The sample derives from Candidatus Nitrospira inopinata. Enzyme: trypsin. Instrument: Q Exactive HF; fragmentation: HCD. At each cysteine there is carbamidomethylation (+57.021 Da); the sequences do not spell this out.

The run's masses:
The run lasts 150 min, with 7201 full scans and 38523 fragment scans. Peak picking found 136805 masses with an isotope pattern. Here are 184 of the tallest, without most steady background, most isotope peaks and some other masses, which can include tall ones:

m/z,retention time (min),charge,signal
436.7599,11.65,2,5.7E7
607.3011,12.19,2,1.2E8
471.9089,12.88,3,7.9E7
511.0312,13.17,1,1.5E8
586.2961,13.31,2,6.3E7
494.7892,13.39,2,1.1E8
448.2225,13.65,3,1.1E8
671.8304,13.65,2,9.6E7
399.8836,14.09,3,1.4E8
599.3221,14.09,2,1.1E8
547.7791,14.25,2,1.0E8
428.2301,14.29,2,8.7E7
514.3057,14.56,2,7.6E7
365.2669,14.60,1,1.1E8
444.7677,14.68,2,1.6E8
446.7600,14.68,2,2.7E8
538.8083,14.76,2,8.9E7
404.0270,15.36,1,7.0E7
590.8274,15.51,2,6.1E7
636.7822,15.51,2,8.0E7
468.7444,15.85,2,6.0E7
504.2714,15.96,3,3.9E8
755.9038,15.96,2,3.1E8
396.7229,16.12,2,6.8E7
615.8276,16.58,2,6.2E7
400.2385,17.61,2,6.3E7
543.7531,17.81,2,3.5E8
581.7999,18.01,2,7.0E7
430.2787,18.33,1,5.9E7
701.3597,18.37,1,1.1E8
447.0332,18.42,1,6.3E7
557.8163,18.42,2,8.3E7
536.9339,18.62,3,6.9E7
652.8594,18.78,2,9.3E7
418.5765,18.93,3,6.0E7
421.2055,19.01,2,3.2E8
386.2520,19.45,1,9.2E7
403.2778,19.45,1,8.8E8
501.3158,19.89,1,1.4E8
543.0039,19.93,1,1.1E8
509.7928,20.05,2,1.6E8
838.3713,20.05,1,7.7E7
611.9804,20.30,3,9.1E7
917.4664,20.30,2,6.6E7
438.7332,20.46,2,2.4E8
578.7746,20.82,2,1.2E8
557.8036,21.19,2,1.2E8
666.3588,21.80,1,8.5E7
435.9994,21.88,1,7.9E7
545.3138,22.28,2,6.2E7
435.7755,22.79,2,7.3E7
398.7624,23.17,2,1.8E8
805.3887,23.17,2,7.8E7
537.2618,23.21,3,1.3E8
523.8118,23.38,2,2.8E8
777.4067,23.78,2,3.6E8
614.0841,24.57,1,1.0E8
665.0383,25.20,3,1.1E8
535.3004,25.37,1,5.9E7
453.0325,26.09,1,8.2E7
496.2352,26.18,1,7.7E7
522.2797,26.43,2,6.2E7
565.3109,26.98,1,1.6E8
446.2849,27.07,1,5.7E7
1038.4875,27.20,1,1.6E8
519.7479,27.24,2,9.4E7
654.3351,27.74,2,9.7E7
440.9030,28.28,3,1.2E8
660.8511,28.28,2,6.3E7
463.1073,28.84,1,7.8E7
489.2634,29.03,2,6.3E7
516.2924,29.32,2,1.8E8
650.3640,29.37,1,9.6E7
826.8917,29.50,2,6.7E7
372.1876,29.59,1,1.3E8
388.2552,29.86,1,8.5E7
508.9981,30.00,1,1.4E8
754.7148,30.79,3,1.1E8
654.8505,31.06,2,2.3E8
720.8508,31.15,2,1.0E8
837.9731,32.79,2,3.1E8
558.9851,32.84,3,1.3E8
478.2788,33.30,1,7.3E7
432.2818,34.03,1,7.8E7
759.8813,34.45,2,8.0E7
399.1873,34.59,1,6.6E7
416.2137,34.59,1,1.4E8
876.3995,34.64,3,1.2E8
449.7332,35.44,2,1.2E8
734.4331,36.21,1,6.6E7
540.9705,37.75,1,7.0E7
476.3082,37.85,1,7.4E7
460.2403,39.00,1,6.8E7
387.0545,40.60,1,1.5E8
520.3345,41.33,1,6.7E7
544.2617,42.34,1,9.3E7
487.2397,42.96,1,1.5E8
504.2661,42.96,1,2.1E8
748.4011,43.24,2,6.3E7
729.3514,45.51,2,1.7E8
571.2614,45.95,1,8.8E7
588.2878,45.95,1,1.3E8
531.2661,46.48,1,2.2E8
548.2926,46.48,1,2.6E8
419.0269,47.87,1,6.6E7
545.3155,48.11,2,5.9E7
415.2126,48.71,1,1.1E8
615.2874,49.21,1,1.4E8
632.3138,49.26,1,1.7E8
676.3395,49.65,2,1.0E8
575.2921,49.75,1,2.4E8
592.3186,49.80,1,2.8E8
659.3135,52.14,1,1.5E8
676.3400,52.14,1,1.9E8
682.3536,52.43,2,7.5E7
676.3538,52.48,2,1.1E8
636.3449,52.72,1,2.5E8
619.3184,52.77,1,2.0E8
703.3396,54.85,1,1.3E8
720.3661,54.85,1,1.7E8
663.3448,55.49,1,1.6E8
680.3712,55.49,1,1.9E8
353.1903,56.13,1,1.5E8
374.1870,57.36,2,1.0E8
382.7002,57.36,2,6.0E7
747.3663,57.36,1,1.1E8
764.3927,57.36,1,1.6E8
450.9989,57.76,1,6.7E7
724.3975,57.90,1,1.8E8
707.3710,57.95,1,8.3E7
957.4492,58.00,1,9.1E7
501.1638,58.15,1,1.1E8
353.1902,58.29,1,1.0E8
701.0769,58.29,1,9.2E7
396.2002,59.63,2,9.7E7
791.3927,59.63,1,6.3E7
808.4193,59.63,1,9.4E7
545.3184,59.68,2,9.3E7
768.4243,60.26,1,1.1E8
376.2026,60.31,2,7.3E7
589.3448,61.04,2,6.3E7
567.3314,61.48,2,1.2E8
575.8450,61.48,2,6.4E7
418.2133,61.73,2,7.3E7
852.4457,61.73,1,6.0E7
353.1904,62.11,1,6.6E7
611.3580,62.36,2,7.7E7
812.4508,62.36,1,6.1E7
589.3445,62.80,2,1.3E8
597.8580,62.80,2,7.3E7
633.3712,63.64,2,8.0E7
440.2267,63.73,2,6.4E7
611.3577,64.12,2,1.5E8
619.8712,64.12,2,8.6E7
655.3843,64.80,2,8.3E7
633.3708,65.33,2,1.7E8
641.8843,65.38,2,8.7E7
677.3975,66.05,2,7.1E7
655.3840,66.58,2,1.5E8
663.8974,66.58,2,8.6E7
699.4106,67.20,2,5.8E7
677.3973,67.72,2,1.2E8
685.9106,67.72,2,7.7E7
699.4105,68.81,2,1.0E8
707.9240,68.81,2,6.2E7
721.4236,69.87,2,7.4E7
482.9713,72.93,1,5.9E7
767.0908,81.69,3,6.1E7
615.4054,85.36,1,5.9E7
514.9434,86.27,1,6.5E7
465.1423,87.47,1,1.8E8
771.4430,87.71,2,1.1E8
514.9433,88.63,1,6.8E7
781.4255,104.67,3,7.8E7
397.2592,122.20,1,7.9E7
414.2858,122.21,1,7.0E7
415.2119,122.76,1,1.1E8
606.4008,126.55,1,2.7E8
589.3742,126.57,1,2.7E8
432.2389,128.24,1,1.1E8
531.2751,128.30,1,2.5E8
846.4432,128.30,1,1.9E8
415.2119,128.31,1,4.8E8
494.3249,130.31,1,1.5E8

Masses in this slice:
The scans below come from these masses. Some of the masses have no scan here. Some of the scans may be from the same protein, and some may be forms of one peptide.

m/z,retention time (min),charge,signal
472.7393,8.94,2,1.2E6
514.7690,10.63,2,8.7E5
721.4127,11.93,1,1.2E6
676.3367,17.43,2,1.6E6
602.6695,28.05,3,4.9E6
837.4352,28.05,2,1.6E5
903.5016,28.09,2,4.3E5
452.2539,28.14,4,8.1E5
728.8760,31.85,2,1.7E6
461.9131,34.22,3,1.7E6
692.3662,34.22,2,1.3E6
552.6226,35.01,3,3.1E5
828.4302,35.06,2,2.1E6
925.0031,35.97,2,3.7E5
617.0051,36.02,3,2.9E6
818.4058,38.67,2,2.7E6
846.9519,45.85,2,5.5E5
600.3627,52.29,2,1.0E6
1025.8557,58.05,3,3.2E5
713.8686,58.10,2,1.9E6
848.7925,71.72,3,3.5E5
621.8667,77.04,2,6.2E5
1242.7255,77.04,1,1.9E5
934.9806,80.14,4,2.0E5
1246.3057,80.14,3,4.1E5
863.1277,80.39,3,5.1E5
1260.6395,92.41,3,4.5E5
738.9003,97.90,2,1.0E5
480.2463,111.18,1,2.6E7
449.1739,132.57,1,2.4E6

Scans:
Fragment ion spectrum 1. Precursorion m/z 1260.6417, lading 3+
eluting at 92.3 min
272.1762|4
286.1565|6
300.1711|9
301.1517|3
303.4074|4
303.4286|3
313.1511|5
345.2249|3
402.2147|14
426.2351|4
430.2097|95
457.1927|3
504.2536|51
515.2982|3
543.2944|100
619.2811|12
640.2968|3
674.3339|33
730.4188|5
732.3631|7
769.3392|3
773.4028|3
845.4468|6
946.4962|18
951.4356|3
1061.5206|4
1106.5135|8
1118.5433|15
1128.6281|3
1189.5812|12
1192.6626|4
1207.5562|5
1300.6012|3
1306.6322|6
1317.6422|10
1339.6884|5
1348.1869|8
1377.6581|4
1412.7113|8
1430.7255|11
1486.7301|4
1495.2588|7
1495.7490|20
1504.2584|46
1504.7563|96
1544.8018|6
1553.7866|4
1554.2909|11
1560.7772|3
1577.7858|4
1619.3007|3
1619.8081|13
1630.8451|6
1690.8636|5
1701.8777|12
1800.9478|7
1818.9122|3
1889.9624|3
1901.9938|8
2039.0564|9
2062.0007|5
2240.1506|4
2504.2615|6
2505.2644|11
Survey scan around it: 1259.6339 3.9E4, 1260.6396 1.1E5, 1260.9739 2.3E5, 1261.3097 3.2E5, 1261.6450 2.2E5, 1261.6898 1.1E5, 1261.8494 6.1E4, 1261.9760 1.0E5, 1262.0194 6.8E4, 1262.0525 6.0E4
Top candidate: [Carbamyl]-TVWIMVPSGAPTEETVHTVASLLQAGDTIIDGGNTR
Confidence in the match: 0.85
Protein: Putative 6-phosphogluconate dehydrogenase YqeC (yqeC, A0A0S4KWT0, Candidatus Nitrospira)
Fragment ions: 543.2944 b4, 1504.7563 y30 2+ isotope, 430.2097 b3, 504.2536 y5, 1504.2584 y30 2+, 674.3339 b5, 1495.7490 y30-NH3 2+, 946.4962 y9, 1118.5433 y11, 402.2147 a3, 1619.8081 y32 2+ isotope, 619.2811 y6, 1701.8777 y17, 1189.5812 y12, 1430.7255 y14, 1554.2909 y31 2+ isotope, 1317.6422 y13, 2039.0564 y20, 300.1711 internal WI, 1901.9938 y19, 1348.1869 y26 2+, 1800.9478 y18, 732.3631 y7, 1495.2588 y30-H2O 2+, 1630.8451 y16, 286.1565 internal VW, 845.4468 y8, 313.1511 internal PSGA, 1553.7866 y31 2+, 272.1762 internal WI-CO, 1061.5206 y10, 1619.3007 y32 2+, 773.4028 b6, 457.1927 internal PTEE, 515.2982 a4

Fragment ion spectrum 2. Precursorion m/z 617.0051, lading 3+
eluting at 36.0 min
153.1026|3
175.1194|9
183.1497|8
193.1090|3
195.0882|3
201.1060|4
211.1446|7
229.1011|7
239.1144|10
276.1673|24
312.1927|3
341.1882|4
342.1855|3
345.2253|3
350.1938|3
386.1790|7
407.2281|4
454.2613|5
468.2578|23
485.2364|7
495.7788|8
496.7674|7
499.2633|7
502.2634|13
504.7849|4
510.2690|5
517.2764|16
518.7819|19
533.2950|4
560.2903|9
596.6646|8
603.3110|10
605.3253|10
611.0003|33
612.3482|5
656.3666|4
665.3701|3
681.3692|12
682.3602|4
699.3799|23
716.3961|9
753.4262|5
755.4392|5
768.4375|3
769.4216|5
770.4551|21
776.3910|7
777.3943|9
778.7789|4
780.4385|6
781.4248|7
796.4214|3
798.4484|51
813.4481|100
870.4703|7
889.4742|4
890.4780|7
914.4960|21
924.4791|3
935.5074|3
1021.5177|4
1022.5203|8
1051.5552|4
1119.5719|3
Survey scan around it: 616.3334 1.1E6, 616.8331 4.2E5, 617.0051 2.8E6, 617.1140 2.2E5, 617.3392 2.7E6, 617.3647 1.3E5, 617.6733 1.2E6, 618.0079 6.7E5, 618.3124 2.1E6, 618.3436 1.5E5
Top candidate: [Carbamyl]-RADIISVHTPLTPETR
Confidence in the match: 0.85
Protein: D-3-phosphoglycerate dehydrogenase (serA, A0A0S4KUY6, Candidatus Nitrospira)
Fragment ions: 813.4481 y7, 798.4484 b7, 611.0003 precursor-H2O 3+, 276.1673 y2, 699.3799 b6, 468.2578 b8 2+, 914.4960 y8, 770.4551 a7, 518.7819 b9 2+, 517.2764 y9-H2O 2+, 502.2634 y4, 681.3692 b6-H2O, 603.3110 y5, 239.1144 internal HT, 175.1194 y1, 716.3961 y6, 183.1497 internal PL-CO, 781.4248 b7-NH3, 386.1790 b3, 499.2633 b4, 485.2364 y4-NH3, 211.1446 internal PL, 780.4385 b7-H2O, 612.3482 b5, 510.2690 b9-NH3 2+, 1051.5552 y9, 341.1882 b6-H2O 2+, 682.3602 b6-NH3, 407.2281 y7 2+, 935.5074 b8, 312.1927 internal TPL, 796.4214 y7-NH3, 350.1938 b6 2+, 665.3701 b12-H2O 2+

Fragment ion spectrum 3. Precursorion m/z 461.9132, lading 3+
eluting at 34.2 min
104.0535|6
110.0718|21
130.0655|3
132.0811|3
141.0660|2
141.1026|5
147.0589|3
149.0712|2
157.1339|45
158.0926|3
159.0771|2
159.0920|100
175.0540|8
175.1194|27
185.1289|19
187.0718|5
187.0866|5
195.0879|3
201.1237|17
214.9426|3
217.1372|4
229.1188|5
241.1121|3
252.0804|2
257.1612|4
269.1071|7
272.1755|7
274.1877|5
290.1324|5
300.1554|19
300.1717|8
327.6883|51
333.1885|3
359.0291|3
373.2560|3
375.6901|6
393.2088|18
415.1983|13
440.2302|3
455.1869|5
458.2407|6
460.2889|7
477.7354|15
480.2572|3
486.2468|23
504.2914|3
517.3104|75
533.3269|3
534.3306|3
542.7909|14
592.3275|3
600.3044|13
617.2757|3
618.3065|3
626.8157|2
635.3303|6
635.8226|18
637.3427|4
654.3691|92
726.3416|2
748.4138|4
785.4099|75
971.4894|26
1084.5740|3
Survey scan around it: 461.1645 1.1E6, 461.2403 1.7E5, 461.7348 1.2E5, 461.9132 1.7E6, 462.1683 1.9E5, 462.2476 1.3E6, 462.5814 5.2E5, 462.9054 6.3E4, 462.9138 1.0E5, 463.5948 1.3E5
Top candidate: IADLWMHGSVVR
Confidence in the match: 0.99
Protein: Putative 6-phosphogluconate dehydrogenase YqeC (yqeC, A0A0S4KWT0, Candidatus Nitrospira)
Fragment ions: 159.0920 imm. W, 654.3691 y6, 785.4099 y7, 517.3104 y5, 327.6883 y6 2+, 157.1339 a2, 175.1194 y1, 971.4894 y8, 486.2468 y8 2+, 110.0718 imm. H, 185.1289 b2, 300.1554 b3, 635.8226 y11 2+, 393.2088 y7 2+, 201.1237 internal DL-CO, 477.7354 y8-NH3 2+, 542.7909 y9 2+, 415.1983 internal DLW, 600.3044 y10 2+, 300.1717 internal LW, 269.1071 internal MH, 460.2889 y4, 272.1755 internal LW-CO, 104.0535 imm. M, 229.1188 internal DL, 187.0718 internal AD, 274.1877 y2, 455.1869 internal WMH, 637.3427 y6-NH3, 257.1612 y2-NH3, 158.0926 y1-NH3, 1084.5740 y9, 195.0879 internal HG, 241.1121 internal MH-CO, 373.2560 y3, 159.0771 internal AD-CO, 626.8157 y11-H2O 2+

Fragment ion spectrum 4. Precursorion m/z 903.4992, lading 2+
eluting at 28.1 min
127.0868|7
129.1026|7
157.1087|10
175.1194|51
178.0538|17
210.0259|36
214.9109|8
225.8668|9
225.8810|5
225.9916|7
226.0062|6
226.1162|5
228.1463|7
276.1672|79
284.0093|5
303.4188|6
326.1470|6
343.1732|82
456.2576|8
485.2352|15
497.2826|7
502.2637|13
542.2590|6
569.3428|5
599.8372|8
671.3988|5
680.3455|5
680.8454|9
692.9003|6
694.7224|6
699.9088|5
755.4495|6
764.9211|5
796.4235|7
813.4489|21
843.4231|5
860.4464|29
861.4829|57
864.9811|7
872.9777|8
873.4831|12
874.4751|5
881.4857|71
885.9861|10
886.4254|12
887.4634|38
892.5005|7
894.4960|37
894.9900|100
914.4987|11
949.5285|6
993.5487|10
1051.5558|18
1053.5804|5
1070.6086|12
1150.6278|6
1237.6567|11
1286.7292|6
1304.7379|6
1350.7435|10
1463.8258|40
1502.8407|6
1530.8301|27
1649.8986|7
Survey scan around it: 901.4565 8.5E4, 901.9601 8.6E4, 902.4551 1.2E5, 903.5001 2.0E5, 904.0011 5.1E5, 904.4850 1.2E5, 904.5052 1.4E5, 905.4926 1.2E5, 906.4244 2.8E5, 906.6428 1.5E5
Against scan 2, this peptide measures about 43.01 Da lighter. The peaks in common include scan 2's y1, y2, y4, y7, y8 and y9. Moved by the same mass: scan 2's b3 to 343.1732, b4 to 456.2576, b5 to 569.3428, b7 to 755.4495, b8 to 892.5005.
Top candidate: RADIISVHTPLTPETR
Confidence in the match: 0.99
Protein: D-3-phosphoglycerate dehydrogenase (serA, A0A0S4KUY6, Candidatus Nitrospira)
Fragment ions: 894.9900 precursor-NH3 2+, 343.1732 b3, 276.1672 y2, 175.1194 y1, 1463.8258 y13, 894.4960 precursor-H2O 2+, 1530.8301 b14, 813.4489 y7, 1051.5558 y9, 485.2352 y4-NH3, 502.2637 y4, 1237.6567 y11, 914.4987 y8, 993.5487 b9, 1350.7435 y12, 157.1087 y1-H2O, 456.2576 b4, 497.2826 b9 2+, 892.5005 b8, 228.1463 b2, 1649.8986 y15, 796.4235 y7-NH3, 326.1470 b3-NH3, 755.4495 b7, 1286.7292 b12-H2O, 1502.8407 a14, 1304.7379 b12, 1150.6278 y10, 569.3428 b5

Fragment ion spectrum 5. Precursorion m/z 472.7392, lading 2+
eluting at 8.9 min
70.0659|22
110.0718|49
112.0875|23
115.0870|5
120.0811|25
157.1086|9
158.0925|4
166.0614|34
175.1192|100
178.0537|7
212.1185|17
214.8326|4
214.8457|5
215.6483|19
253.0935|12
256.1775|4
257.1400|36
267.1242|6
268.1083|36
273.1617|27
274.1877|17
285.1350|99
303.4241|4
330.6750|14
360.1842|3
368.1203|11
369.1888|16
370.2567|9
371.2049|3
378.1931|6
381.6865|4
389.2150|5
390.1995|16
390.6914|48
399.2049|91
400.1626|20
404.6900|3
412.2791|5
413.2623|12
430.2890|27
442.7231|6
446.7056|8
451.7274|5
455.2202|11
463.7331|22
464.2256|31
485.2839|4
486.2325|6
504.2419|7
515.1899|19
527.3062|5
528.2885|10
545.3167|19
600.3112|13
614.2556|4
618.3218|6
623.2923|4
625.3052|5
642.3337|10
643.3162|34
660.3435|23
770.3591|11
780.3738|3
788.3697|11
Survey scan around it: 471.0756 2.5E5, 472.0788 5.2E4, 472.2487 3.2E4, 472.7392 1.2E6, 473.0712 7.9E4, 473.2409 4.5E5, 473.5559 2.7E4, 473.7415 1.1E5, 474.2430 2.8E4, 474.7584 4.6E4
Top candidate: FHDDVRR
Confidence in the match: 0.99
Protein: Putative 6-phosphogluconate dehydrogenase YqeC (yqeC, A0A0S4KWT0, Candidatus Nitrospira)
Fragment ions: 175.1192 y1, 285.1350 b2, 399.2049 y6 2+, 110.0718 imm. H, 390.6914 y6-NH3 2+, 257.1400 a2, 643.3162 y5-NH3, 464.2256 precursor-NH3 2+, 273.1617 y4 2+, 430.2890 y3, 120.0811 imm. F, 112.0875 imm. R-NH3, 660.3435 y5, 463.7331 precursor-H2O 2+, 400.1626 b3, 545.3167 y4, 515.1899 b4, 390.1995 y6-H2O 2+, 330.6750 y5 2+, 413.2623 y3-NH3, 253.0935 internal HD, 770.3591 b6, 368.1203 internal HDD, 642.3337 y5-H2O, 528.2885 y4-NH3, 157.1086 y1-H2O, 267.1242 b2-H2O, 486.2325 internal DDVR, 527.3062 y4-H2O, 412.2791 y3-H2O, 614.2556 b5, 158.0925 y1-NH3, 256.1775 internal VR, 371.2049 internal DVR, 780.3738 y6-NH3

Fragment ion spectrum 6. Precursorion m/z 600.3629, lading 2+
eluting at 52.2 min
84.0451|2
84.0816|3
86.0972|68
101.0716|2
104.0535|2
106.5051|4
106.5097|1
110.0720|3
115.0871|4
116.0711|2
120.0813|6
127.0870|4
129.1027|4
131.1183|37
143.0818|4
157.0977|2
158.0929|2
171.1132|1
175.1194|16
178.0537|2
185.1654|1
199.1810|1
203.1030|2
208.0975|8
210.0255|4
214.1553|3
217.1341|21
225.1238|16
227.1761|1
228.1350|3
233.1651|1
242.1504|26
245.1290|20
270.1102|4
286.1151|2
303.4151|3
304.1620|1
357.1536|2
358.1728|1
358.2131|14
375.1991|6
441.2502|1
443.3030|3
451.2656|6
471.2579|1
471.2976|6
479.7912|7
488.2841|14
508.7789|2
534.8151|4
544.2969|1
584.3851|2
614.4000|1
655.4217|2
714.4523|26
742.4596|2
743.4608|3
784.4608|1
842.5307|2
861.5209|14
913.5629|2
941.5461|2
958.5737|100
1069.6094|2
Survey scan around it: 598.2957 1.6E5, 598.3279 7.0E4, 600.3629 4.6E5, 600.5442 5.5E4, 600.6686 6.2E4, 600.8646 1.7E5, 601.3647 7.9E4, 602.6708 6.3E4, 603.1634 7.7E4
Top candidate: LQPFLILAER
Confidence in the match: 0.98
Protein: D-3-phosphoglycerate dehydrogenase (serA, A0A0S4KUY6, Candidatus Nitrospira)
Fragment ions: 958.5737 y8, 86.0972 imm. L/I, 714.4523 y6, 242.1504 b2, 217.1341 internal PF-CO, 245.1290 internal PF, 225.1238 b2-NH3, 175.1194 y1, 488.2841 y4, 358.2131 internal PFL, 861.5209 y7, 479.7912 y8 2+, 375.1991 y3, 471.2976 internal PFLI, 120.0813 imm. F, 534.8151 y9-H2O 2+, 214.1553 a2, 941.5461 y8-NH3, 584.3851 internal PFLIL, 1069.6094 y9-NH3, 655.4217 internal PFLILA, 84.0451 imm. E-H2O, 158.0929 y1-NH3, 101.0716 imm. Q, 199.1810 internal LI-CO, 304.1620 y2, 227.1761 internal LI, 471.2579 y4-NH3, 358.1728 y3-NH3

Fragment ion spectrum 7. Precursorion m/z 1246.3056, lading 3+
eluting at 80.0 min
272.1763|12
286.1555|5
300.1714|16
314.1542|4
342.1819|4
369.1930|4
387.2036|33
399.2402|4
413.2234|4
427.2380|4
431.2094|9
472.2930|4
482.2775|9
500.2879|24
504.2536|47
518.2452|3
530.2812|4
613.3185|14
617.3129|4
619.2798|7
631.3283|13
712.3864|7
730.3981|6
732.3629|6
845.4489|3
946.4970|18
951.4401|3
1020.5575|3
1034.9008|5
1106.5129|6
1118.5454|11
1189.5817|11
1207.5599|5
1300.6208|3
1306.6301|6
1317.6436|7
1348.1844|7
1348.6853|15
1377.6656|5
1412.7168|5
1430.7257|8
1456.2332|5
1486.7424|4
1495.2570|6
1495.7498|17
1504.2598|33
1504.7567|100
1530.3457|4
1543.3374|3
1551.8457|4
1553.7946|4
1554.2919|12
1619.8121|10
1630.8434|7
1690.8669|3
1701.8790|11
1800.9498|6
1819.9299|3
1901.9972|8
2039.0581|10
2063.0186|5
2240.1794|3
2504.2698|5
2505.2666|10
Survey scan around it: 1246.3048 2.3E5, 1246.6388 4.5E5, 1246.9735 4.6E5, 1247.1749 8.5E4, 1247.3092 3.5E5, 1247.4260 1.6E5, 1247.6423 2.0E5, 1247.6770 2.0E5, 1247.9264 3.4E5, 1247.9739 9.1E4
Against scan 1, this peptide measures about 43.01 Da lighter. Shared peaks include that scan's y16, y17, y18, y19, y20, y26 2+, y30 2+ and y31 2+. Moved by the same mass: scan 1's b3 to 387.2036, b4 to 500.2879, b5 to 631.3283, b6 to 730.3981.
Top candidate: TVWIMVPSGAPTEETVHTVASLLQAGDTIIDGGNTR
Confidence in the match: 0.99
Protein: Putative 6-phosphogluconate dehydrogenase YqeC (yqeC, A0A0S4KWT0, Candidatus Nitrospira)
Fragment ions: 1504.7567 y30 2+ isotope, 504.2536 y5, 387.2036 b3, 1504.2598 y30 2+, 500.2879 b4, 946.4970 y9, 1495.7498 y30-NH3 2+, 300.1714 internal WI, 1348.6853 y26 2+ isotope, 613.3185 b5-H2O, 631.3283 b5, 1554.2919 y31 2+ isotope, 272.1763 internal WI-CO, 1118.5454 y11, 1189.5817 y12, 1701.8790 y17, 2039.0581 y20, 482.2775 b4-H2O, 431.2094 internal WIM, 1901.9972 y19, 1430.7257 y14, 712.3864 b6-H2O, 1317.6436 y13, 619.2798 y6, 1630.8434 y16, 1348.1844 y26 2+, 730.3981 b6, 1800.9498 y18, 1495.2570 y30-H2O 2+, 732.3629 y7, 1412.7168 y14-H2O, 286.1555 internal VW, 399.2402 internal VWI, 530.2812 internal VWIM, 472.2930 a4, 369.1930 b3-H2O, 1553.7946 y31 2+, 1300.6208 y13-NH3, 845.4489 y8

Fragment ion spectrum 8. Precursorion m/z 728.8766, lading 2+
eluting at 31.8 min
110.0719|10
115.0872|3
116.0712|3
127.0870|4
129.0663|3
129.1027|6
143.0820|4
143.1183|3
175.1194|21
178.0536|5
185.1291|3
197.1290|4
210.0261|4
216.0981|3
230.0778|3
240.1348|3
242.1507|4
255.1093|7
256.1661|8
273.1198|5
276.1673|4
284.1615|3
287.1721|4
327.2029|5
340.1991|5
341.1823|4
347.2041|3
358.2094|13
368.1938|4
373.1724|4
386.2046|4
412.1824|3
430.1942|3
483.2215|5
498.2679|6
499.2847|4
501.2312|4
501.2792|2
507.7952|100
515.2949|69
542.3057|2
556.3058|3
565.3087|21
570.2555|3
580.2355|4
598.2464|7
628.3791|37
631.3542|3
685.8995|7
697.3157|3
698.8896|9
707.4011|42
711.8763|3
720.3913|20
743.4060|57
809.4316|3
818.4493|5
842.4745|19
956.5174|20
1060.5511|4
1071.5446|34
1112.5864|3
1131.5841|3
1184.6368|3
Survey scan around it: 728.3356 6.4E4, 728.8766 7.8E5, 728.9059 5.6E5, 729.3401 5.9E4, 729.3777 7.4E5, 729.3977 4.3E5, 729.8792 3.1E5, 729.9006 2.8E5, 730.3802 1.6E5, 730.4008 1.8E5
Top candidate: AGSGLDNVDIPAATR
Confidence in the match: 0.99
Protein: D-3-phosphoglycerate dehydrogenase (serA, A0A0S4KUY6, Candidatus Nitrospira)
Fragment ions: 515.2949 y5, 743.4060 y7, 628.3791 y6, 1071.5446 y10, 175.1194 y1, 956.5174 y9, 842.4745 y8, 358.2094 a5, 598.2464 b7-NH3, 255.1093 b4-H2O, 498.2679 y5-NH3, 483.2215 b6-H2O, 273.1198 b4, 341.1823 internal PAAT, 368.1938 b5-H2O, 276.1673 y2, 373.1724 internal SGLD, 386.2046 b5, 501.2312 b6, 143.0820 internal AA, 347.2041 y3, 1184.6368 y11, 230.0778 internal DN, 697.3157 b8-NH3, 216.0981 b3, 115.0872 internal AA-CO, 129.0663 b2, 240.1348 internal PAA

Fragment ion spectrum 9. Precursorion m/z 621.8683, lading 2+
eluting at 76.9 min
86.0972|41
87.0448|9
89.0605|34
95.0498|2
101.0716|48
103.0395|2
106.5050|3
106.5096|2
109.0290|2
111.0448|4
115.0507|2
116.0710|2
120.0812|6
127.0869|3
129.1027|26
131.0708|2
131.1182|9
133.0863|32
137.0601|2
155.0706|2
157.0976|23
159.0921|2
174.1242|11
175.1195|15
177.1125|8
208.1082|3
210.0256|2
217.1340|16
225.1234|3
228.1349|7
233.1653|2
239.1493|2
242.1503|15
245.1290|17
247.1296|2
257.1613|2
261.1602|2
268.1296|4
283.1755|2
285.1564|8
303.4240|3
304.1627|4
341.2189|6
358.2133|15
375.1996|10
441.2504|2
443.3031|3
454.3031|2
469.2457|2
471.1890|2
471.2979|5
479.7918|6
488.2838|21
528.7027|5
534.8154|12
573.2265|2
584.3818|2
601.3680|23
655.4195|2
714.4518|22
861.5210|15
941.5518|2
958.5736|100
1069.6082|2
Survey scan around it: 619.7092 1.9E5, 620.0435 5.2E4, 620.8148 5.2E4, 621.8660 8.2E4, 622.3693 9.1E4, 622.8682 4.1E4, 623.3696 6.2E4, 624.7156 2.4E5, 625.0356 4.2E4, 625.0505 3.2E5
Against scan 6, this peptide measures about 43.01 Da heavier. Recurring here: that scan's y1, y2, y3, y4, y6, y7, y8 and y8 2+. Shifted by that mass: that scan's b2 to 285.1564.
Top candidate: [Carbamyl]-LQPFLILAER
Confidence in the match: 0.90
Protein: D-3-phosphoglycerate dehydrogenase (serA, A0A0S4KUY6, Candidatus Nitrospira)
Fragment ions: 958.5736 y8, 101.0716 imm. Q, 86.0972 imm. L/I, 129.1027 a1, 601.3680 y5, 157.0976 b1, 714.4518 y6, 488.2838 y4, 245.1290 internal PF, 217.1340 internal PF-CO, 175.1195 y1, 861.5210 y7, 358.2133 internal PFL, 534.8154 y9-H2O 2+, 375.1996 y3, 285.1564 b2, 120.0812 imm. F, 479.7918 y8 2+, 471.2979 internal PFLI, 268.1296 b2-NH3, 304.1627 y2, 257.1613 a2, 1069.6082 y9-NH3, 233.1653 internal FL-CO, 584.3818 internal PFLIL, 941.5518 y8-NH3, 261.1602 internal FL, 655.4195 internal PFLILA

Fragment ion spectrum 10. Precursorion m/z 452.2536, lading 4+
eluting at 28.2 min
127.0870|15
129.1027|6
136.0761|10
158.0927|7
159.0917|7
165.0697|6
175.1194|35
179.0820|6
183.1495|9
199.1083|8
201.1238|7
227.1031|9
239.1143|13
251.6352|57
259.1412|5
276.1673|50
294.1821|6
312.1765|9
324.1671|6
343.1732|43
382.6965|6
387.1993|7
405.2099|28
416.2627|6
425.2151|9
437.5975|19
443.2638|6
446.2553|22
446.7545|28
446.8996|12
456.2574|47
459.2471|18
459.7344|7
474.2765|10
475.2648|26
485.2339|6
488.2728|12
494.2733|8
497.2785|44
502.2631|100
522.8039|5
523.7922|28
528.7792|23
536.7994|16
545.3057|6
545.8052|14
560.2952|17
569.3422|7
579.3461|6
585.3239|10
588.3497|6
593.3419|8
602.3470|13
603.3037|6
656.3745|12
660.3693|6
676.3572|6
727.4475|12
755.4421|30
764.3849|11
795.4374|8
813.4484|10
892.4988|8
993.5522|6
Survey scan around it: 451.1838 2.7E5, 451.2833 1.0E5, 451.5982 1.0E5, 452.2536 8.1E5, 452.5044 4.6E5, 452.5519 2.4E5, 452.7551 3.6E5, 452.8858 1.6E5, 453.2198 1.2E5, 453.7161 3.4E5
Same neutral mass as scan 4, at another charge and at about the same time. The peaks in common include scan 4's b7, b8, b9, b9 2+, y1, y2, y4 and y7.
Top candidate: RADIISVHTPLTPETR
Confidence in the match: 0.99
Protein: D-3-phosphoglycerate dehydrogenase (serA, A0A0S4KUY6, Candidatus Nitrospira)
Fragment ions: 502.2631 y4, 251.6352 y4 2+, 276.1673 y2, 456.2574 b4, 497.2785 b9 2+, 343.1732 b3, 175.1194 y1, 755.4421 b7, 405.2099 y3, 446.7545 b8 2+, 536.7994 b10-H2O 2+, 545.8052 b10 2+, 602.3470 b11 2+, 239.1143 internal HT, 727.4475 a7, 656.3745 b6, 488.2728 b9-H2O 2+, 813.4484 y7, 425.2151 internal SVHT, 227.1031 internal PE, 795.4374 y7-H2O, 593.3419 b11-H2O 2+, 199.1083 internal TP, 892.4988 b8, 569.3422 b5, 201.1238 internal IS, 158.0927 y1-NH3, 387.1993 y3-H2O, 324.1671 internal SVH, 485.2339 y4-NH3, 993.5522 b9, 259.1412 y2-NH3

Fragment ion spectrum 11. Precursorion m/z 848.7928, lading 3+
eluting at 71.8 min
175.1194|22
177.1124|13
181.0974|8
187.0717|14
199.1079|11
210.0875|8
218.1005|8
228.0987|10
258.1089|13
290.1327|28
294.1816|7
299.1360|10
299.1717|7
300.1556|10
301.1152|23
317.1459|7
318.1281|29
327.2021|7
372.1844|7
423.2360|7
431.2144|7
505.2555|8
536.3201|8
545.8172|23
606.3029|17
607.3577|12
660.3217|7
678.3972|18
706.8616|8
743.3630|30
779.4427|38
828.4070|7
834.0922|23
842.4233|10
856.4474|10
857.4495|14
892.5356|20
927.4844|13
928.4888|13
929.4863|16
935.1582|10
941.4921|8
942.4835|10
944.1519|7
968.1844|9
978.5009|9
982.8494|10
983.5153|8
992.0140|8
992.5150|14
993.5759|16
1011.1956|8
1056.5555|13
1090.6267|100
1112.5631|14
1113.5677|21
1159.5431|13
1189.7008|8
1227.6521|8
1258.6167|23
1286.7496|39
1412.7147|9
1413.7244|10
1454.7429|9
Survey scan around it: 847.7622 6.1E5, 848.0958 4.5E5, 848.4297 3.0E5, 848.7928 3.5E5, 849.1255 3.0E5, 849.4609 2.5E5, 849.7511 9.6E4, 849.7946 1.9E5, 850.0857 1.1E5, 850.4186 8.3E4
Top candidate: WMIADAIDKDVPVPTLTAALFTR
Confidence in the match: 0.99
Protein: Putative 6-phosphogluconate dehydrogenase YqeC (yqeC, A0A0S4KWT0, Candidatus Nitrospira)
Fragment ions: 1090.6267 y10, 1286.7496 y12, 779.4427 y7, 318.1281 b2, 290.1327 a2, 1258.6167 b11, 545.8172 y10 2+, 175.1194 y1, 892.5356 y8, 678.3972 y6, 993.5759 y9, 187.0717 internal AD, 1159.5431 b10, 258.1089 internal ADA, 607.3577 y5, 199.1079 internal PT, 300.1556 internal IAD, 1454.7429 b13, 181.0974 internal PT-H2O, 1189.7008 y11, 536.3201 y4, 294.1816 internal PVP, 431.2144 b3, 423.2360 y3

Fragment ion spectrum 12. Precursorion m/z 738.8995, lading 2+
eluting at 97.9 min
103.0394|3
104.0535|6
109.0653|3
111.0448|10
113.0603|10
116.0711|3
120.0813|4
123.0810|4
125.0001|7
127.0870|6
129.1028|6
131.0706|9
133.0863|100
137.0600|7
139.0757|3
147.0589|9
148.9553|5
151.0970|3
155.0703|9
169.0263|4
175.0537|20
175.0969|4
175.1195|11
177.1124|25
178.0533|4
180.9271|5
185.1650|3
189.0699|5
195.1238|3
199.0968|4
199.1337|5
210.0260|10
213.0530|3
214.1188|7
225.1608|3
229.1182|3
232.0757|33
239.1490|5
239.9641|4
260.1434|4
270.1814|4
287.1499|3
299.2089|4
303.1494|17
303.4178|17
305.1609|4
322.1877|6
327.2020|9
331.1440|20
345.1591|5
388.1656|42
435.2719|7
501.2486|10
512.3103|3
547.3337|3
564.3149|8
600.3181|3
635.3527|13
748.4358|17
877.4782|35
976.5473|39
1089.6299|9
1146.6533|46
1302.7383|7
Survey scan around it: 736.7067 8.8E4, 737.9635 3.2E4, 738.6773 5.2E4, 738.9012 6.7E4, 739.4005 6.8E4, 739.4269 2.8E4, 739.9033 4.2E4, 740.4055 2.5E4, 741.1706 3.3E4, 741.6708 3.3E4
Top candidate: [Carbamyl]-MGVGLVELAELFR
Confidence in the match: 0.90
Protein: D-3-phosphoglycerate dehydrogenase (serA, A0A0S4KUY6, Candidatus Nitrospira)
Fragment ions: 1146.6533 y10, 388.1656 b4, 976.5473 y8, 877.4782 y7, 232.0757 b2, 175.0537 b1, 331.1440 b3, 303.1494 a3, 748.4358 y6, 635.3527 y5, 175.1195 y1, 501.2486 b5, 1089.6299 y9, 147.0589 a1, 327.2020 internal GVGL, 564.3149 y4, 435.2719 y3, 214.1188 internal GVG, 1302.7383 y12, 104.0535 imm. M, 322.1877 y2, 270.1814 internal VGL, 120.0813 imm. F, 305.1609 y2-NH3, 229.1182 internal VE, 600.3181 b6

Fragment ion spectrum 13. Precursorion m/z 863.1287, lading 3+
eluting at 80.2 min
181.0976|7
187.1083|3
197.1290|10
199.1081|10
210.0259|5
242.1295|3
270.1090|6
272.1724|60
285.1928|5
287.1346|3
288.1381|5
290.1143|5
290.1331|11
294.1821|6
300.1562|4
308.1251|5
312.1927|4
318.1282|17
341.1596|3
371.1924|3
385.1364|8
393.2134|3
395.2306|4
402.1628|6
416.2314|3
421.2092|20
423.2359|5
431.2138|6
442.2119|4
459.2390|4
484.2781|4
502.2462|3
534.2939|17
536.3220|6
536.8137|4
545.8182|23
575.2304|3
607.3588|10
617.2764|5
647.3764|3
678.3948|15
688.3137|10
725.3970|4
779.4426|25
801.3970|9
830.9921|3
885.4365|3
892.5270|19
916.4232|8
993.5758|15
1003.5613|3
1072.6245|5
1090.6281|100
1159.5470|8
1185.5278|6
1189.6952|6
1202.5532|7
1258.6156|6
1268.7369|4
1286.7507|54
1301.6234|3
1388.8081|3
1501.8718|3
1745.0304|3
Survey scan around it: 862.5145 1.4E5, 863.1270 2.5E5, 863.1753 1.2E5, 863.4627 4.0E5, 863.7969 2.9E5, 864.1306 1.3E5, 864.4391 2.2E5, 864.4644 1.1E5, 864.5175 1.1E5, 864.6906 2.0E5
Top candidate: no peptide assigned

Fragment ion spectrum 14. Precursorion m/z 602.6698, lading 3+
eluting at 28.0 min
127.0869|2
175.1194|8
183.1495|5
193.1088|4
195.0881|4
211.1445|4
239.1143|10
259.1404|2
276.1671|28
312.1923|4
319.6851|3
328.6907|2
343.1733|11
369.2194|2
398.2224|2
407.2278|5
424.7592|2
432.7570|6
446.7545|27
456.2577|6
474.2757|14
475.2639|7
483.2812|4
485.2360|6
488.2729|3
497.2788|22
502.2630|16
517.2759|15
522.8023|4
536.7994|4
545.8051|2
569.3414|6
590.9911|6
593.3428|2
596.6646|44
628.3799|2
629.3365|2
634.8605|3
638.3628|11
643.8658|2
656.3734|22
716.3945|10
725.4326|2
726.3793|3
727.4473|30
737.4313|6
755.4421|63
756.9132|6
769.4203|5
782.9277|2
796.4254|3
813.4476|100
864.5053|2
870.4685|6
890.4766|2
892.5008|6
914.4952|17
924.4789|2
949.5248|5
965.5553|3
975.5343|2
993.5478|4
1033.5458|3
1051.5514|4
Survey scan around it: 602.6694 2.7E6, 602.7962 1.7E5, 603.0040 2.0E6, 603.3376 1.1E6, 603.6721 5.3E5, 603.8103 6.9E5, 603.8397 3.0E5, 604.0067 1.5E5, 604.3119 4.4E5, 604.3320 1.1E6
Same neutral mass as scan 10, in a different charge state and at about the same time. The peaks in common include scan 10's b8 2+, b9, b9 2+, b10 2+, y1, y2, y4 and y7.
Top candidate: RADIISVHTPLTPETR
Confidence in the match: 0.99
Protein: D-3-phosphoglycerate dehydrogenase (serA, A0A0S4KUY6, Candidatus Nitrospira)
Fragment ions: 813.4476 y7, 755.4421 b7, 596.6646 precursor-H2O 3+, 727.4473 a7, 276.1671 y2, 446.7545 b8 2+, 656.3734 b6, 497.2788 b9 2+, 914.4952 y8, 502.2630 y4, 517.2759 y9-H2O 2+, 343.1733 b3, 638.3628 b6-H2O, 239.1143 internal HT, 716.3945 y6, 175.1194 y1, 892.5008 b8, 485.2360 y4-NH3, 756.9132 b14-H2O 2+, 569.3414 b5, 737.4313 b7-H2O, 456.2577 b4, 183.1495 internal PL-CO, 407.2278 y7 2+, 312.1923 internal TPL, 211.1445 internal PL, 993.5478 b9, 536.7994 b10-H2O 2+, 1051.5514 y9, 488.2729 b9-H2O 2+, 796.4254 y7-NH3, 965.5553 a9, 1033.5458 y9-H2O, 319.6851 b6-H2O 2+, 398.2224 y7-H2O 2+, 864.5053 a8, 643.8658 b12-H2O 2+, 259.1404 y2-NH3, 369.2194 b7-H2O 2+, 628.3799 a6, 328.6907 b6 2+, 593.3428 b11-H2O 2+, 545.8051 b10 2+, 975.5343 b9-H2O

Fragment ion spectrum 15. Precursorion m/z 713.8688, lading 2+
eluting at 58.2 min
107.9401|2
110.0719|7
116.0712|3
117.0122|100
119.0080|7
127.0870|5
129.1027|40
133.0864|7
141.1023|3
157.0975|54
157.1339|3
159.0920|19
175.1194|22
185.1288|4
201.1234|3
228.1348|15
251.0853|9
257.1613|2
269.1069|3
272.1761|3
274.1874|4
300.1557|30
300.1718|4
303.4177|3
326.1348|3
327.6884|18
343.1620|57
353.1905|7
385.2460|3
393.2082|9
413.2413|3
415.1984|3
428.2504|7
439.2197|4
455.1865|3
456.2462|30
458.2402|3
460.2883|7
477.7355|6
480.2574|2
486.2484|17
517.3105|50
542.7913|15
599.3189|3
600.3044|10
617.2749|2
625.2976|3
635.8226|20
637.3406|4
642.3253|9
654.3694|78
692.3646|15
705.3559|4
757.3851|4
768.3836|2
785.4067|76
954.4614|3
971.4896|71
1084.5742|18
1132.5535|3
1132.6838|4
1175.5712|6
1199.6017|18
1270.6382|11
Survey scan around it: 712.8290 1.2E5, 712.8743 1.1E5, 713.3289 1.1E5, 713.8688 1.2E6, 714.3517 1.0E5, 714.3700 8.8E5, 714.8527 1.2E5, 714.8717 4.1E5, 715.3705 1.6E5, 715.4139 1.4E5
Compared with scan 3, the neutral mass is about 43.01 Da heavier. The peaks in common include scan 3's y7, y7 2+, y8, y8 2+, y9, y9 2+, y10 2+ and y11 2+. Moved by the same mass: scan 3's b2 to 228.1348, b3 to 343.1620.
Top candidate: [Carbamyl]-IADLWMHGSVVR
Confidence in the match: 0.85
Protein: Putative 6-phosphogluconate dehydrogenase YqeC (yqeC, A0A0S4KWT0, Candidatus Nitrospira)
Fragment ions: 654.3694 y6, 785.4067 y7, 971.4896 y8, 343.1620 b3, 157.0975 b1, 517.3105 y5, 129.1027 a1, 456.2462 b4, 300.1557 internal ADL, 175.1194 y1, 635.8226 y11 2+, 159.0920 imm. W, 1084.5742 y9, 327.6884 y6 2+, 1199.6017 y10, 486.2484 y8 2+, 542.7913 y9 2+, 228.1348 b2, 1270.6382 y11, 600.3044 y10 2+, 393.2082 y7 2+, 642.3253 b5, 460.2883 y4, 428.2504 a4, 110.0719 imm. H, 477.7355 y8-NH3 2+, 705.3559 precursor-NH3 2+, 274.1874 y2, 637.3406 y6-NH3, 300.1718 internal LW, 455.1865 internal WMH, 272.1761 internal LW-CO, 954.4614 y8-NH3, 269.1069 internal MH, 415.1984 internal DLW, 257.1613 y2-NH3, 768.3836 y7-NH3

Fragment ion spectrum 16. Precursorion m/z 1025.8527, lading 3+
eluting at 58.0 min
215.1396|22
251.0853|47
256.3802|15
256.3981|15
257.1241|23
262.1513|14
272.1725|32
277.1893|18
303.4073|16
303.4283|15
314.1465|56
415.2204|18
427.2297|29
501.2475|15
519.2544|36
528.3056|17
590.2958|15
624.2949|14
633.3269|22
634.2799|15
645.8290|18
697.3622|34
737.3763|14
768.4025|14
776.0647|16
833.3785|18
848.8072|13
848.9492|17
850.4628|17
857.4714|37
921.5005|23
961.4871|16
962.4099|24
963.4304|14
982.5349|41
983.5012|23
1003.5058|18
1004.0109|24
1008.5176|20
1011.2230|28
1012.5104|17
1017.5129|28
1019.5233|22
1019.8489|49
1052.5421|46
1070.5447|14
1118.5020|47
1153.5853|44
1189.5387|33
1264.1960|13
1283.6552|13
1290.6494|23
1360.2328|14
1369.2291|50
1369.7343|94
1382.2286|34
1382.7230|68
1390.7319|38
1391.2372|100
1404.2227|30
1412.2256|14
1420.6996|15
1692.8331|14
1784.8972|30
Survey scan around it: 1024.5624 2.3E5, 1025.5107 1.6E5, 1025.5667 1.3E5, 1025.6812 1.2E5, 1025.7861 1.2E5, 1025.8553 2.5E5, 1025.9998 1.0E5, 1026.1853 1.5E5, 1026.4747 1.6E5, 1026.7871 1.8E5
Top candidate: RGVVVMNTPGGNTVTTAEHTMALIFAACR selected as M+1
Confidence in the match: 0.90
Protein: D-3-phosphoglycerate dehydrogenase (serA, A0A0S4KUY6, Candidatus Nitrospira)
Fragment ions: 1382.7230 b14, 1019.8489 precursor-NH3 3+, 1052.5421 y9, 1153.5853 y10, 857.4714 b8, 1784.8972 b18, 1004.0109 y18 2+, 921.5005 y8, 1290.6494 y11, 1019.5233 precursor-H2O 3+, 633.3269 b13-H2O 2+, 645.8290 y11 2+, 1003.5058 b20-NH3 2+, 850.4628 y7, 961.4871 b19 2+, 737.3763 y6, 624.2949 y5, 1692.8331 y15, 1283.6552 b13

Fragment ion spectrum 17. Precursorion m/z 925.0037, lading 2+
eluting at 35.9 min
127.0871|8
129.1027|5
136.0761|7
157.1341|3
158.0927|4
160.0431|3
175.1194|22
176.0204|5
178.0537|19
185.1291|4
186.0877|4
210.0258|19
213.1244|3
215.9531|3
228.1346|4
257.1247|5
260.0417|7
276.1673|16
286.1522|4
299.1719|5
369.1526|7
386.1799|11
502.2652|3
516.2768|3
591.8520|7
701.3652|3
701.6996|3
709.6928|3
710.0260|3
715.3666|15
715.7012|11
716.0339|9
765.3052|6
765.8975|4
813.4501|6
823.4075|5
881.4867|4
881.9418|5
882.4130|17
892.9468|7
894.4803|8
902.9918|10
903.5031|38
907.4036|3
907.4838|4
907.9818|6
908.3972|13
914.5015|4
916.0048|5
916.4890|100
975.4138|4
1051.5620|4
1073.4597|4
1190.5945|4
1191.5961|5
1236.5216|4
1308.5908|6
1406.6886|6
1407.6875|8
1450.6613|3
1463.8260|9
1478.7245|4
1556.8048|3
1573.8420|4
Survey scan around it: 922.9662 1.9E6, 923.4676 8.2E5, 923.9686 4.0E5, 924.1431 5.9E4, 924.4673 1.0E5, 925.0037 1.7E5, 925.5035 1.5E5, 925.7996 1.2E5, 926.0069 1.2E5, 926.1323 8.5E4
Top candidate: [Carbamyl]-RADIISVHTPLTPETR
Confidence in the match: 0.40
Protein: D-3-phosphoglycerate dehydrogenase (serA, A0A0S4KUY6, Candidatus Nitrospira), if the peptide is right
Fragment ions: 916.4890 precursor-NH3 2+, 175.1194 y1, 276.1673 y2, 386.1799 b3, 1463.8260 y13, 369.1526 b3-NH3, 813.4501 y7, 916.0048 precursor-H2O 2+, 1051.5620 y9, 158.0927 y1-NH3, 1573.8420 b14, 914.5015 y8, 502.2652 y4, 1556.8048 b14-NH3

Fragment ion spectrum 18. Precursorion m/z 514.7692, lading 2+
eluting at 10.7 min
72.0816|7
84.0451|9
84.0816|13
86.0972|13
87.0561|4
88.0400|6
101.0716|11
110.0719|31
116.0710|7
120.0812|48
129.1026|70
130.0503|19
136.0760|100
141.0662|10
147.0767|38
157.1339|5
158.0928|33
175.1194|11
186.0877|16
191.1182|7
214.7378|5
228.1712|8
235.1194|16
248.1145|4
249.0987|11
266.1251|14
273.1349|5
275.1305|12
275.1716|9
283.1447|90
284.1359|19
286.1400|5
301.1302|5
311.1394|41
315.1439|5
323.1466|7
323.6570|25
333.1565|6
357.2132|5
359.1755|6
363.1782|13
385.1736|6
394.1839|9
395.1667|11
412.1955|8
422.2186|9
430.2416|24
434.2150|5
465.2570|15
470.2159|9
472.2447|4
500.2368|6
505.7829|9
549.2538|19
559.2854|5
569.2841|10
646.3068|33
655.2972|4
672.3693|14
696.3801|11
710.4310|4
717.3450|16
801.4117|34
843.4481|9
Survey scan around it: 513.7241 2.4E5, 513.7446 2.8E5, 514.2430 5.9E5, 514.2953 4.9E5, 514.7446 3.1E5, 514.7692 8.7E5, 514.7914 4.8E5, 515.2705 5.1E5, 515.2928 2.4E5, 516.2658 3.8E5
Top candidate: NAFGGHAVKQ
Confidence in the match: 0.99
Protein: Putative 6-phosphogluconate dehydrogenase YqeC (yqeC, A0A0S4KWT0, Candidatus Nitrospira)
Fragment ions: 120.0812 imm. F, 147.0767 y1, 158.0928 a2, 110.0719 imm. H, 130.0503 y1-NH3, 186.0877 b2, 266.1251 internal GHA, 84.0816 imm. K-NH3, 696.3801 y7, 101.0716 imm. Q, 843.4481 y8, 275.1716 y2, 84.0451 imm. Q-NH3, 323.1466 internal GGHA, 72.0816 imm. V, 333.1565 b3, 315.1439 b3-H2O, 357.2132 y3-NH3, 87.0561 a1, 655.2972 b7

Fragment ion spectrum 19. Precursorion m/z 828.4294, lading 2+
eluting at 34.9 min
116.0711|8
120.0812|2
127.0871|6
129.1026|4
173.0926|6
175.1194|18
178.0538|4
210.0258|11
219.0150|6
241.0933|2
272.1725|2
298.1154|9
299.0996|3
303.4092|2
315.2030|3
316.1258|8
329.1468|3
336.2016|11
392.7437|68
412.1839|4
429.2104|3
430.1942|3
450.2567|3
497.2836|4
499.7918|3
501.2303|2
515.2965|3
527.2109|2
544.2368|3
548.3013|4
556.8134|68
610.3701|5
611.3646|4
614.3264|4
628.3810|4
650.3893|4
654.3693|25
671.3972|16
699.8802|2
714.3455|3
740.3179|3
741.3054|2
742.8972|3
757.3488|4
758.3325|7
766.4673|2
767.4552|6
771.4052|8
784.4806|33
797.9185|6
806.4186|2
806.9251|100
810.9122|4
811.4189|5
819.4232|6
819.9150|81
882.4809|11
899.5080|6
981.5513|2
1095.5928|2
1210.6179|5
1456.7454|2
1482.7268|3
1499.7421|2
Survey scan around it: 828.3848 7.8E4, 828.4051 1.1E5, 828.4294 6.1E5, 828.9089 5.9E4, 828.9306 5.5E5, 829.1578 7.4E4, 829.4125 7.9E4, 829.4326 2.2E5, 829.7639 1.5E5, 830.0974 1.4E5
Top candidate: [Carbamyl]-AGSGLDNVDIPAATRR
Confidence in the match: 0.80
Protein: D-3-phosphoglycerate dehydrogenase (serA, A0A0S4KUY6, Candidatus Nitrospira), if the peptide is right
Fragment ions: 819.9150 precursor-NH3 2+, 556.8134 y10 2+, 784.4806 y7, 654.3693 y6-NH3, 175.1194 y1, 671.3972 y6, 882.4809 y8-NH3, 298.1154 b4-H2O, 771.4052 y15 2+, 316.1258 b4, 767.4552 y7-NH3, 819.4232 precursor-H2O 2+, 173.0926 internal AT, 899.5080 y8, 1210.6179 y11-NH3, 757.3488 b8, 548.3013 y10-NH3 2+, 497.2836 internal PAATR, 614.3264 y11 2+, 742.8972 y14 2+, 329.1468 internal DNV, 740.3179 b8-NH3, 429.2104 b5, 544.2368 b6, 450.2567 y8 2+, 499.7918 y9 2+, 981.5513 y9-NH3, 766.4673 y7-H2O, 1095.5928 y10-NH3, 241.0933 b3-H2O

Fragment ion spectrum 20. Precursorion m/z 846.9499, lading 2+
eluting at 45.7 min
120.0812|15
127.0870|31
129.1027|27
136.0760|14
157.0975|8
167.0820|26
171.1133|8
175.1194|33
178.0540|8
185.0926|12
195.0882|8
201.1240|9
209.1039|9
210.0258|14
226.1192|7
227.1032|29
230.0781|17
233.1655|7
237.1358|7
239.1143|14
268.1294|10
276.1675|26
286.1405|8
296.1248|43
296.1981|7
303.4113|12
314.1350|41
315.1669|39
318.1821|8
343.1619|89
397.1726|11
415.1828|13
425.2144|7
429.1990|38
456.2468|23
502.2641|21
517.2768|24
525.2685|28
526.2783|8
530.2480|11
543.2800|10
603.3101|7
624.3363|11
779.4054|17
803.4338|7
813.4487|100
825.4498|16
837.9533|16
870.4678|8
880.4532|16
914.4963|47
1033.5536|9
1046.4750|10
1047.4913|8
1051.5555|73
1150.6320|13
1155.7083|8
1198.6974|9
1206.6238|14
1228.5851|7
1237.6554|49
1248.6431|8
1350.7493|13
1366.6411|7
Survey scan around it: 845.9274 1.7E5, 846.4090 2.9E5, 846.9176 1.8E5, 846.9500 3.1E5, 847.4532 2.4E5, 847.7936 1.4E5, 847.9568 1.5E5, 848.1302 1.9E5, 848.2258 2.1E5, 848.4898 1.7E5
Compared with scan 2, the neutral mass is about 156.11 Da lighter. Recurring here: scan 2's y1, y2, y4, y5, y7, y8 and y9. Shifted by that mass: that scan's b3 to 230.0781 (b2 here), b4 to 343.1619 (b3 here), b5 to 456.2468 (b4 here), b6 to 543.2800 (b5 here), b8 to 779.4054 (b7 here).
Top candidate: [Carbamyl]-ADIISVHTPLTPETR
Confidence in the match: 0.85
Protein: D-3-phosphoglycerate dehydrogenase (serA, A0A0S4KUY6, Candidatus Nitrospira)
Fragment ions: 813.4487 y7, 343.1619 b3, 1051.5555 y9, 1237.6554 y11, 914.4963 y8, 315.1669 a3, 429.1990 internal TPET, 175.1194 y1, 227.1032 internal PE, 525.2685 b5-H2O, 276.1675 y2, 517.2768 y9-H2O 2+, 456.2468 b4, 502.2641 y4, 779.4054 b7, 230.0781 b2, 880.4532 b8, 837.9533 precursor-H2O 2+, 239.1143 internal HT, 1150.6320 y10, 1350.7493 y12, 624.3363 b6-H2O, 543.2800 b5, 1033.5536 y9-H2O, 201.1240 internal IS, 526.2783 y9 2+, 603.3101 y5, 425.2144 internal SVHT, 237.1358 internal VH

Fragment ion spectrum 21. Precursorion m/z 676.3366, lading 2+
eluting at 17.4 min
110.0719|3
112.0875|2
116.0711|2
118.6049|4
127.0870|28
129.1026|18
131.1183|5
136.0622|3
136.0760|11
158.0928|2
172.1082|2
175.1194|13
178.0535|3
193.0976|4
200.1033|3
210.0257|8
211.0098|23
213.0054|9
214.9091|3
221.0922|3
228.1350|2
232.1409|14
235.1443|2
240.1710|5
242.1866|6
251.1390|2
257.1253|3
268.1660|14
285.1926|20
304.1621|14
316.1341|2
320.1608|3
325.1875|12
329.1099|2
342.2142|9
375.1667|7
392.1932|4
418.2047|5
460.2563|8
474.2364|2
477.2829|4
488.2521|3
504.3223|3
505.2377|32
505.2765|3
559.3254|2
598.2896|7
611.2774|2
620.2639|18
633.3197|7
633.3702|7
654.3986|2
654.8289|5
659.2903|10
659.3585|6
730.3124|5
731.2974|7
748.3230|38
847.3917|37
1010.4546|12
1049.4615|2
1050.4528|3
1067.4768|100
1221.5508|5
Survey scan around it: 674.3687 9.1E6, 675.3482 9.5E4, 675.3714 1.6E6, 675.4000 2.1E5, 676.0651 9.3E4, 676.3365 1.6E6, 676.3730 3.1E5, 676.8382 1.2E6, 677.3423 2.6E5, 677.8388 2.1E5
Top candidate: LK[Carbamyl]GYVQDSGEGR
Confidence in the match: 0.80
Could also be: [Carbamyl]-LKGYVQDSGEGR, probability 0.10
Same sequence; the site is what is uncertain.
Protein: Putative 6-phosphogluconate dehydrogenase YqeC (yqeC, A0A0S4KWT0, Candidatus Nitrospira)
Fragment ions, assuming the first: 1067.4768 y10, 748.3230 y7, 847.3917 y8, 505.2377 y5, 285.1926 b2, 620.2639 y6, 268.1660 b2-NH3, 232.1409 y2, 175.1194 y1, 1010.4546 y9, 325.1875 b3-NH3, 136.0760 imm. Y, 342.2142 b3, 731.2974 y7-NH3, 418.2047 y4, 730.3124 y7-H2O, 1221.5508 y11-NH3, 193.0976 internal GY-CO, 477.2829 a4, 392.1932 internal K[Carbamyl]GY, 221.0922 internal GY, 1050.4528 y10-NH3, 320.1608 internal GYV, 488.2521 b4-NH3, 505.2765 b4, 1049.4615 y10-H2O, 112.0875 imm. R-NH3, 158.0928 y1-NH3, 228.1350 internal VQ, 611.2774 y11-NH3 2+

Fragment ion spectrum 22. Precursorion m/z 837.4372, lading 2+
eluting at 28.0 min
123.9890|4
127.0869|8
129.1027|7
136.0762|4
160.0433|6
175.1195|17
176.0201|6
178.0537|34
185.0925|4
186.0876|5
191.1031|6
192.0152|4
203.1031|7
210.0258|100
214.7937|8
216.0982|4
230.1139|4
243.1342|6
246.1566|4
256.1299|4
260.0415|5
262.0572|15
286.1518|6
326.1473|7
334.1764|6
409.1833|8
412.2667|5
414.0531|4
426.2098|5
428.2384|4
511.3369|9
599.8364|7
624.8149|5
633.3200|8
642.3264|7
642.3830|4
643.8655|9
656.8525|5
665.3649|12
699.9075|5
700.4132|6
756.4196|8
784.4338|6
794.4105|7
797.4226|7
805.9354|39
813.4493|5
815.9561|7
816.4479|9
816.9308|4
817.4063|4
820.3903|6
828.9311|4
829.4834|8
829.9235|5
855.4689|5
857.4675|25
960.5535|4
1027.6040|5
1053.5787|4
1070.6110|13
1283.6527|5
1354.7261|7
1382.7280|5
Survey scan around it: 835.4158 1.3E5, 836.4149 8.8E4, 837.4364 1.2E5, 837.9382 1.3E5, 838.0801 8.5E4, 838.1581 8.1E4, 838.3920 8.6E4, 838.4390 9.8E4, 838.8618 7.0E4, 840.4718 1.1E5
Top candidate: RGVVVMNTPGGNTVTTA
Confidence in the match: 0.99
Protein: D-3-phosphoglycerate dehydrogenase (serA, A0A0S4KUY6, Candidatus Nitrospira)
Fragment ions: 857.4675 b8, 511.3369 b5, 633.3200 b13-H2O 2+, 756.4196 b7, 1354.7261 a14, 642.3264 b13 2+, 191.1031 y2, 412.2667 b4, 1382.7280 b14, 1283.6527 b13, 642.3830 b6, 817.4063 y9, 828.9311 precursor-NH3 2+

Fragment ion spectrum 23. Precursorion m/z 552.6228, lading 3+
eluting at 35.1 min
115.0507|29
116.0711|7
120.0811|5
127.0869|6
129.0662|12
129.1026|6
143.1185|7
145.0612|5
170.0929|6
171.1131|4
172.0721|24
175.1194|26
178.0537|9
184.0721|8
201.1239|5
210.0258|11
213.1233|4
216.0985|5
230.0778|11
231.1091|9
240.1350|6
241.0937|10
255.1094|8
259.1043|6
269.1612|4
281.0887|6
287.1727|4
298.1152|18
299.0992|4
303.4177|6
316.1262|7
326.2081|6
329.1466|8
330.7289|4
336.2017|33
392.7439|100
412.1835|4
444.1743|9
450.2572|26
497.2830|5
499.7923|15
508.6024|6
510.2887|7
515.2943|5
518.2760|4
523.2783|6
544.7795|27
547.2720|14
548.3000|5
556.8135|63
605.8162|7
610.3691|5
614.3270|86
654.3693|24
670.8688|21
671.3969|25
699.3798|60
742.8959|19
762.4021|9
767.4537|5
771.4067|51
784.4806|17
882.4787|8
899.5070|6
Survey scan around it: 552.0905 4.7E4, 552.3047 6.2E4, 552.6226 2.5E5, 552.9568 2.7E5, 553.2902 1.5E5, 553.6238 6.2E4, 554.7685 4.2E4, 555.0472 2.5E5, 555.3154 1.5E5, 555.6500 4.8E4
Top candidate: [Carbamyl]-AGSGLDNVDIPAATRR
Confidence in the match: 0.90
Protein: D-3-phosphoglycerate dehydrogenase (serA, A0A0S4KUY6, Candidatus Nitrospira)
Fragment ions: 392.7439 y7 2+, 614.3270 y11 2+, 556.8135 y10 2+, 699.3798 y13 2+, 771.4067 y15 2+, 336.2017 y6 2+, 115.0507 b1, 175.1194 y1, 450.2572 y8 2+, 671.3969 y6, 172.0721 b2, 654.3693 y6-NH3, 670.8688 y12 2+, 742.8959 y14 2+, 298.1152 b4-H2O, 784.4806 y7, 499.7923 y9 2+, 230.0778 internal DN, 241.0937 b3-H2O, 762.4021 y15-H2O 2+, 231.1091 a3, 444.1743 internal DNVD, 329.1466 internal DNV, 882.4787 y8-NH3, 605.8162 y11-NH3 2+, 143.1185 internal GL-CO, 316.1262 b4, 240.1350 internal PAA, 259.1043 b3, 899.5070 y8, 497.2830 internal PAATR, 548.3000 y10-NH3 2+, 767.4537 y7-NH3, 145.0612 internal GS, 171.1131 internal GL

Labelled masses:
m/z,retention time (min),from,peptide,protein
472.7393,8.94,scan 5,FHDDVRR,yqeC
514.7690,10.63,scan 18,NAFGGHAVKQ,yqeC
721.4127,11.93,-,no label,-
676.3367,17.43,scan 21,LK[Carbamyl]GYVQDSGEGR (site uncertain),yqeC
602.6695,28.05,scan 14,RADIISVHTPLTPETR,serA
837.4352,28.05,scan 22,RGVVVMNTPGGNTVTTA,serA
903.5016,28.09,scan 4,RADIISVHTPLTPETR,serA
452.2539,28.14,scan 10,RADIISVHTPLTPETR,serA
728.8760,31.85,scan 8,AGSGLDNVDIPAATR,serA
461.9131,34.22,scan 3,IADLWMHGSVVR,yqeC
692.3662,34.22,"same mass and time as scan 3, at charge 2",IADLWMHGSVVR,yqeC
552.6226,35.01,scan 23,[Carbamyl]-AGSGLDNVDIPAATRR,serA
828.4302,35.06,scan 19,[Carbamyl]-AGSGLDNVDIPAATRR (uncertain),"serA, if the peptide is right"
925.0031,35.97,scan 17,[Carbamyl]-RADIISVHTPLTPETR (only a guess),"serA, if the peptide is right"
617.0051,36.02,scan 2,[Carbamyl]-RADIISVHTPLTPETR,serA
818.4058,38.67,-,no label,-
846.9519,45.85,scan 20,[Carbamyl]-ADIISVHTPLTPETR,serA
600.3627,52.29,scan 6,LQPFLILAER,serA
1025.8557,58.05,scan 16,RGVVVMNTPGGNTVTTAEHTMALIFAACR selected as M+1,serA
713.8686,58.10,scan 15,[Carbamyl]-IADLWMHGSVVR,yqeC
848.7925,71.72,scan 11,WMIADAIDKDVPVPTLTAALFTR,yqeC
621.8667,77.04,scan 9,[Carbamyl]-LQPFLILAER,serA
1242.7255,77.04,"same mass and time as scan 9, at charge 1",[Carbamyl]-LQPFLILAER,serA
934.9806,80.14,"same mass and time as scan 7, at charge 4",TVWIMVPSGAPTEETVHTVASLLQAGDTIIDGGNTR,yqeC
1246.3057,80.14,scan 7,TVWIMVPSGAPTEETVHTVASLLQAGDTIIDGGNTR,yqeC
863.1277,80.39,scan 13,no label,-
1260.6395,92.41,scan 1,[Carbamyl]-TVWIMVPSGAPTEETVHTVASLLQAGDTIIDGGNTR,yqeC
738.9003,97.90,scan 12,[Carbamyl]-MGVGLVELAELFR,serA
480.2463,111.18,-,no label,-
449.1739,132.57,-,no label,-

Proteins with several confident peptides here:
- Scans 1, 3, 5, 7, 11, 15, 18 and 21: 6 peptides of Putative 6-phosphogluconate dehydrogenase YqeC (yqeC, A0A0S4KWT0, Candidatus Nitrospira). These scans cover residues 62-104, 204-215, 235-269 and 288-297 of its 297 residues.
- Scans 2, 4, 6, 8, 9, 10, 12, 14, 16, 20, 22 and 23: 8 peptides of D-3-phosphoglycerate dehydrogenase (serA, A0A0S4KUY6, Candidatus Nitrospira). These scans cover residues 80-123, 190-218 and 334-343 of its 537 residues. Scans 17 and 19 may belong here too.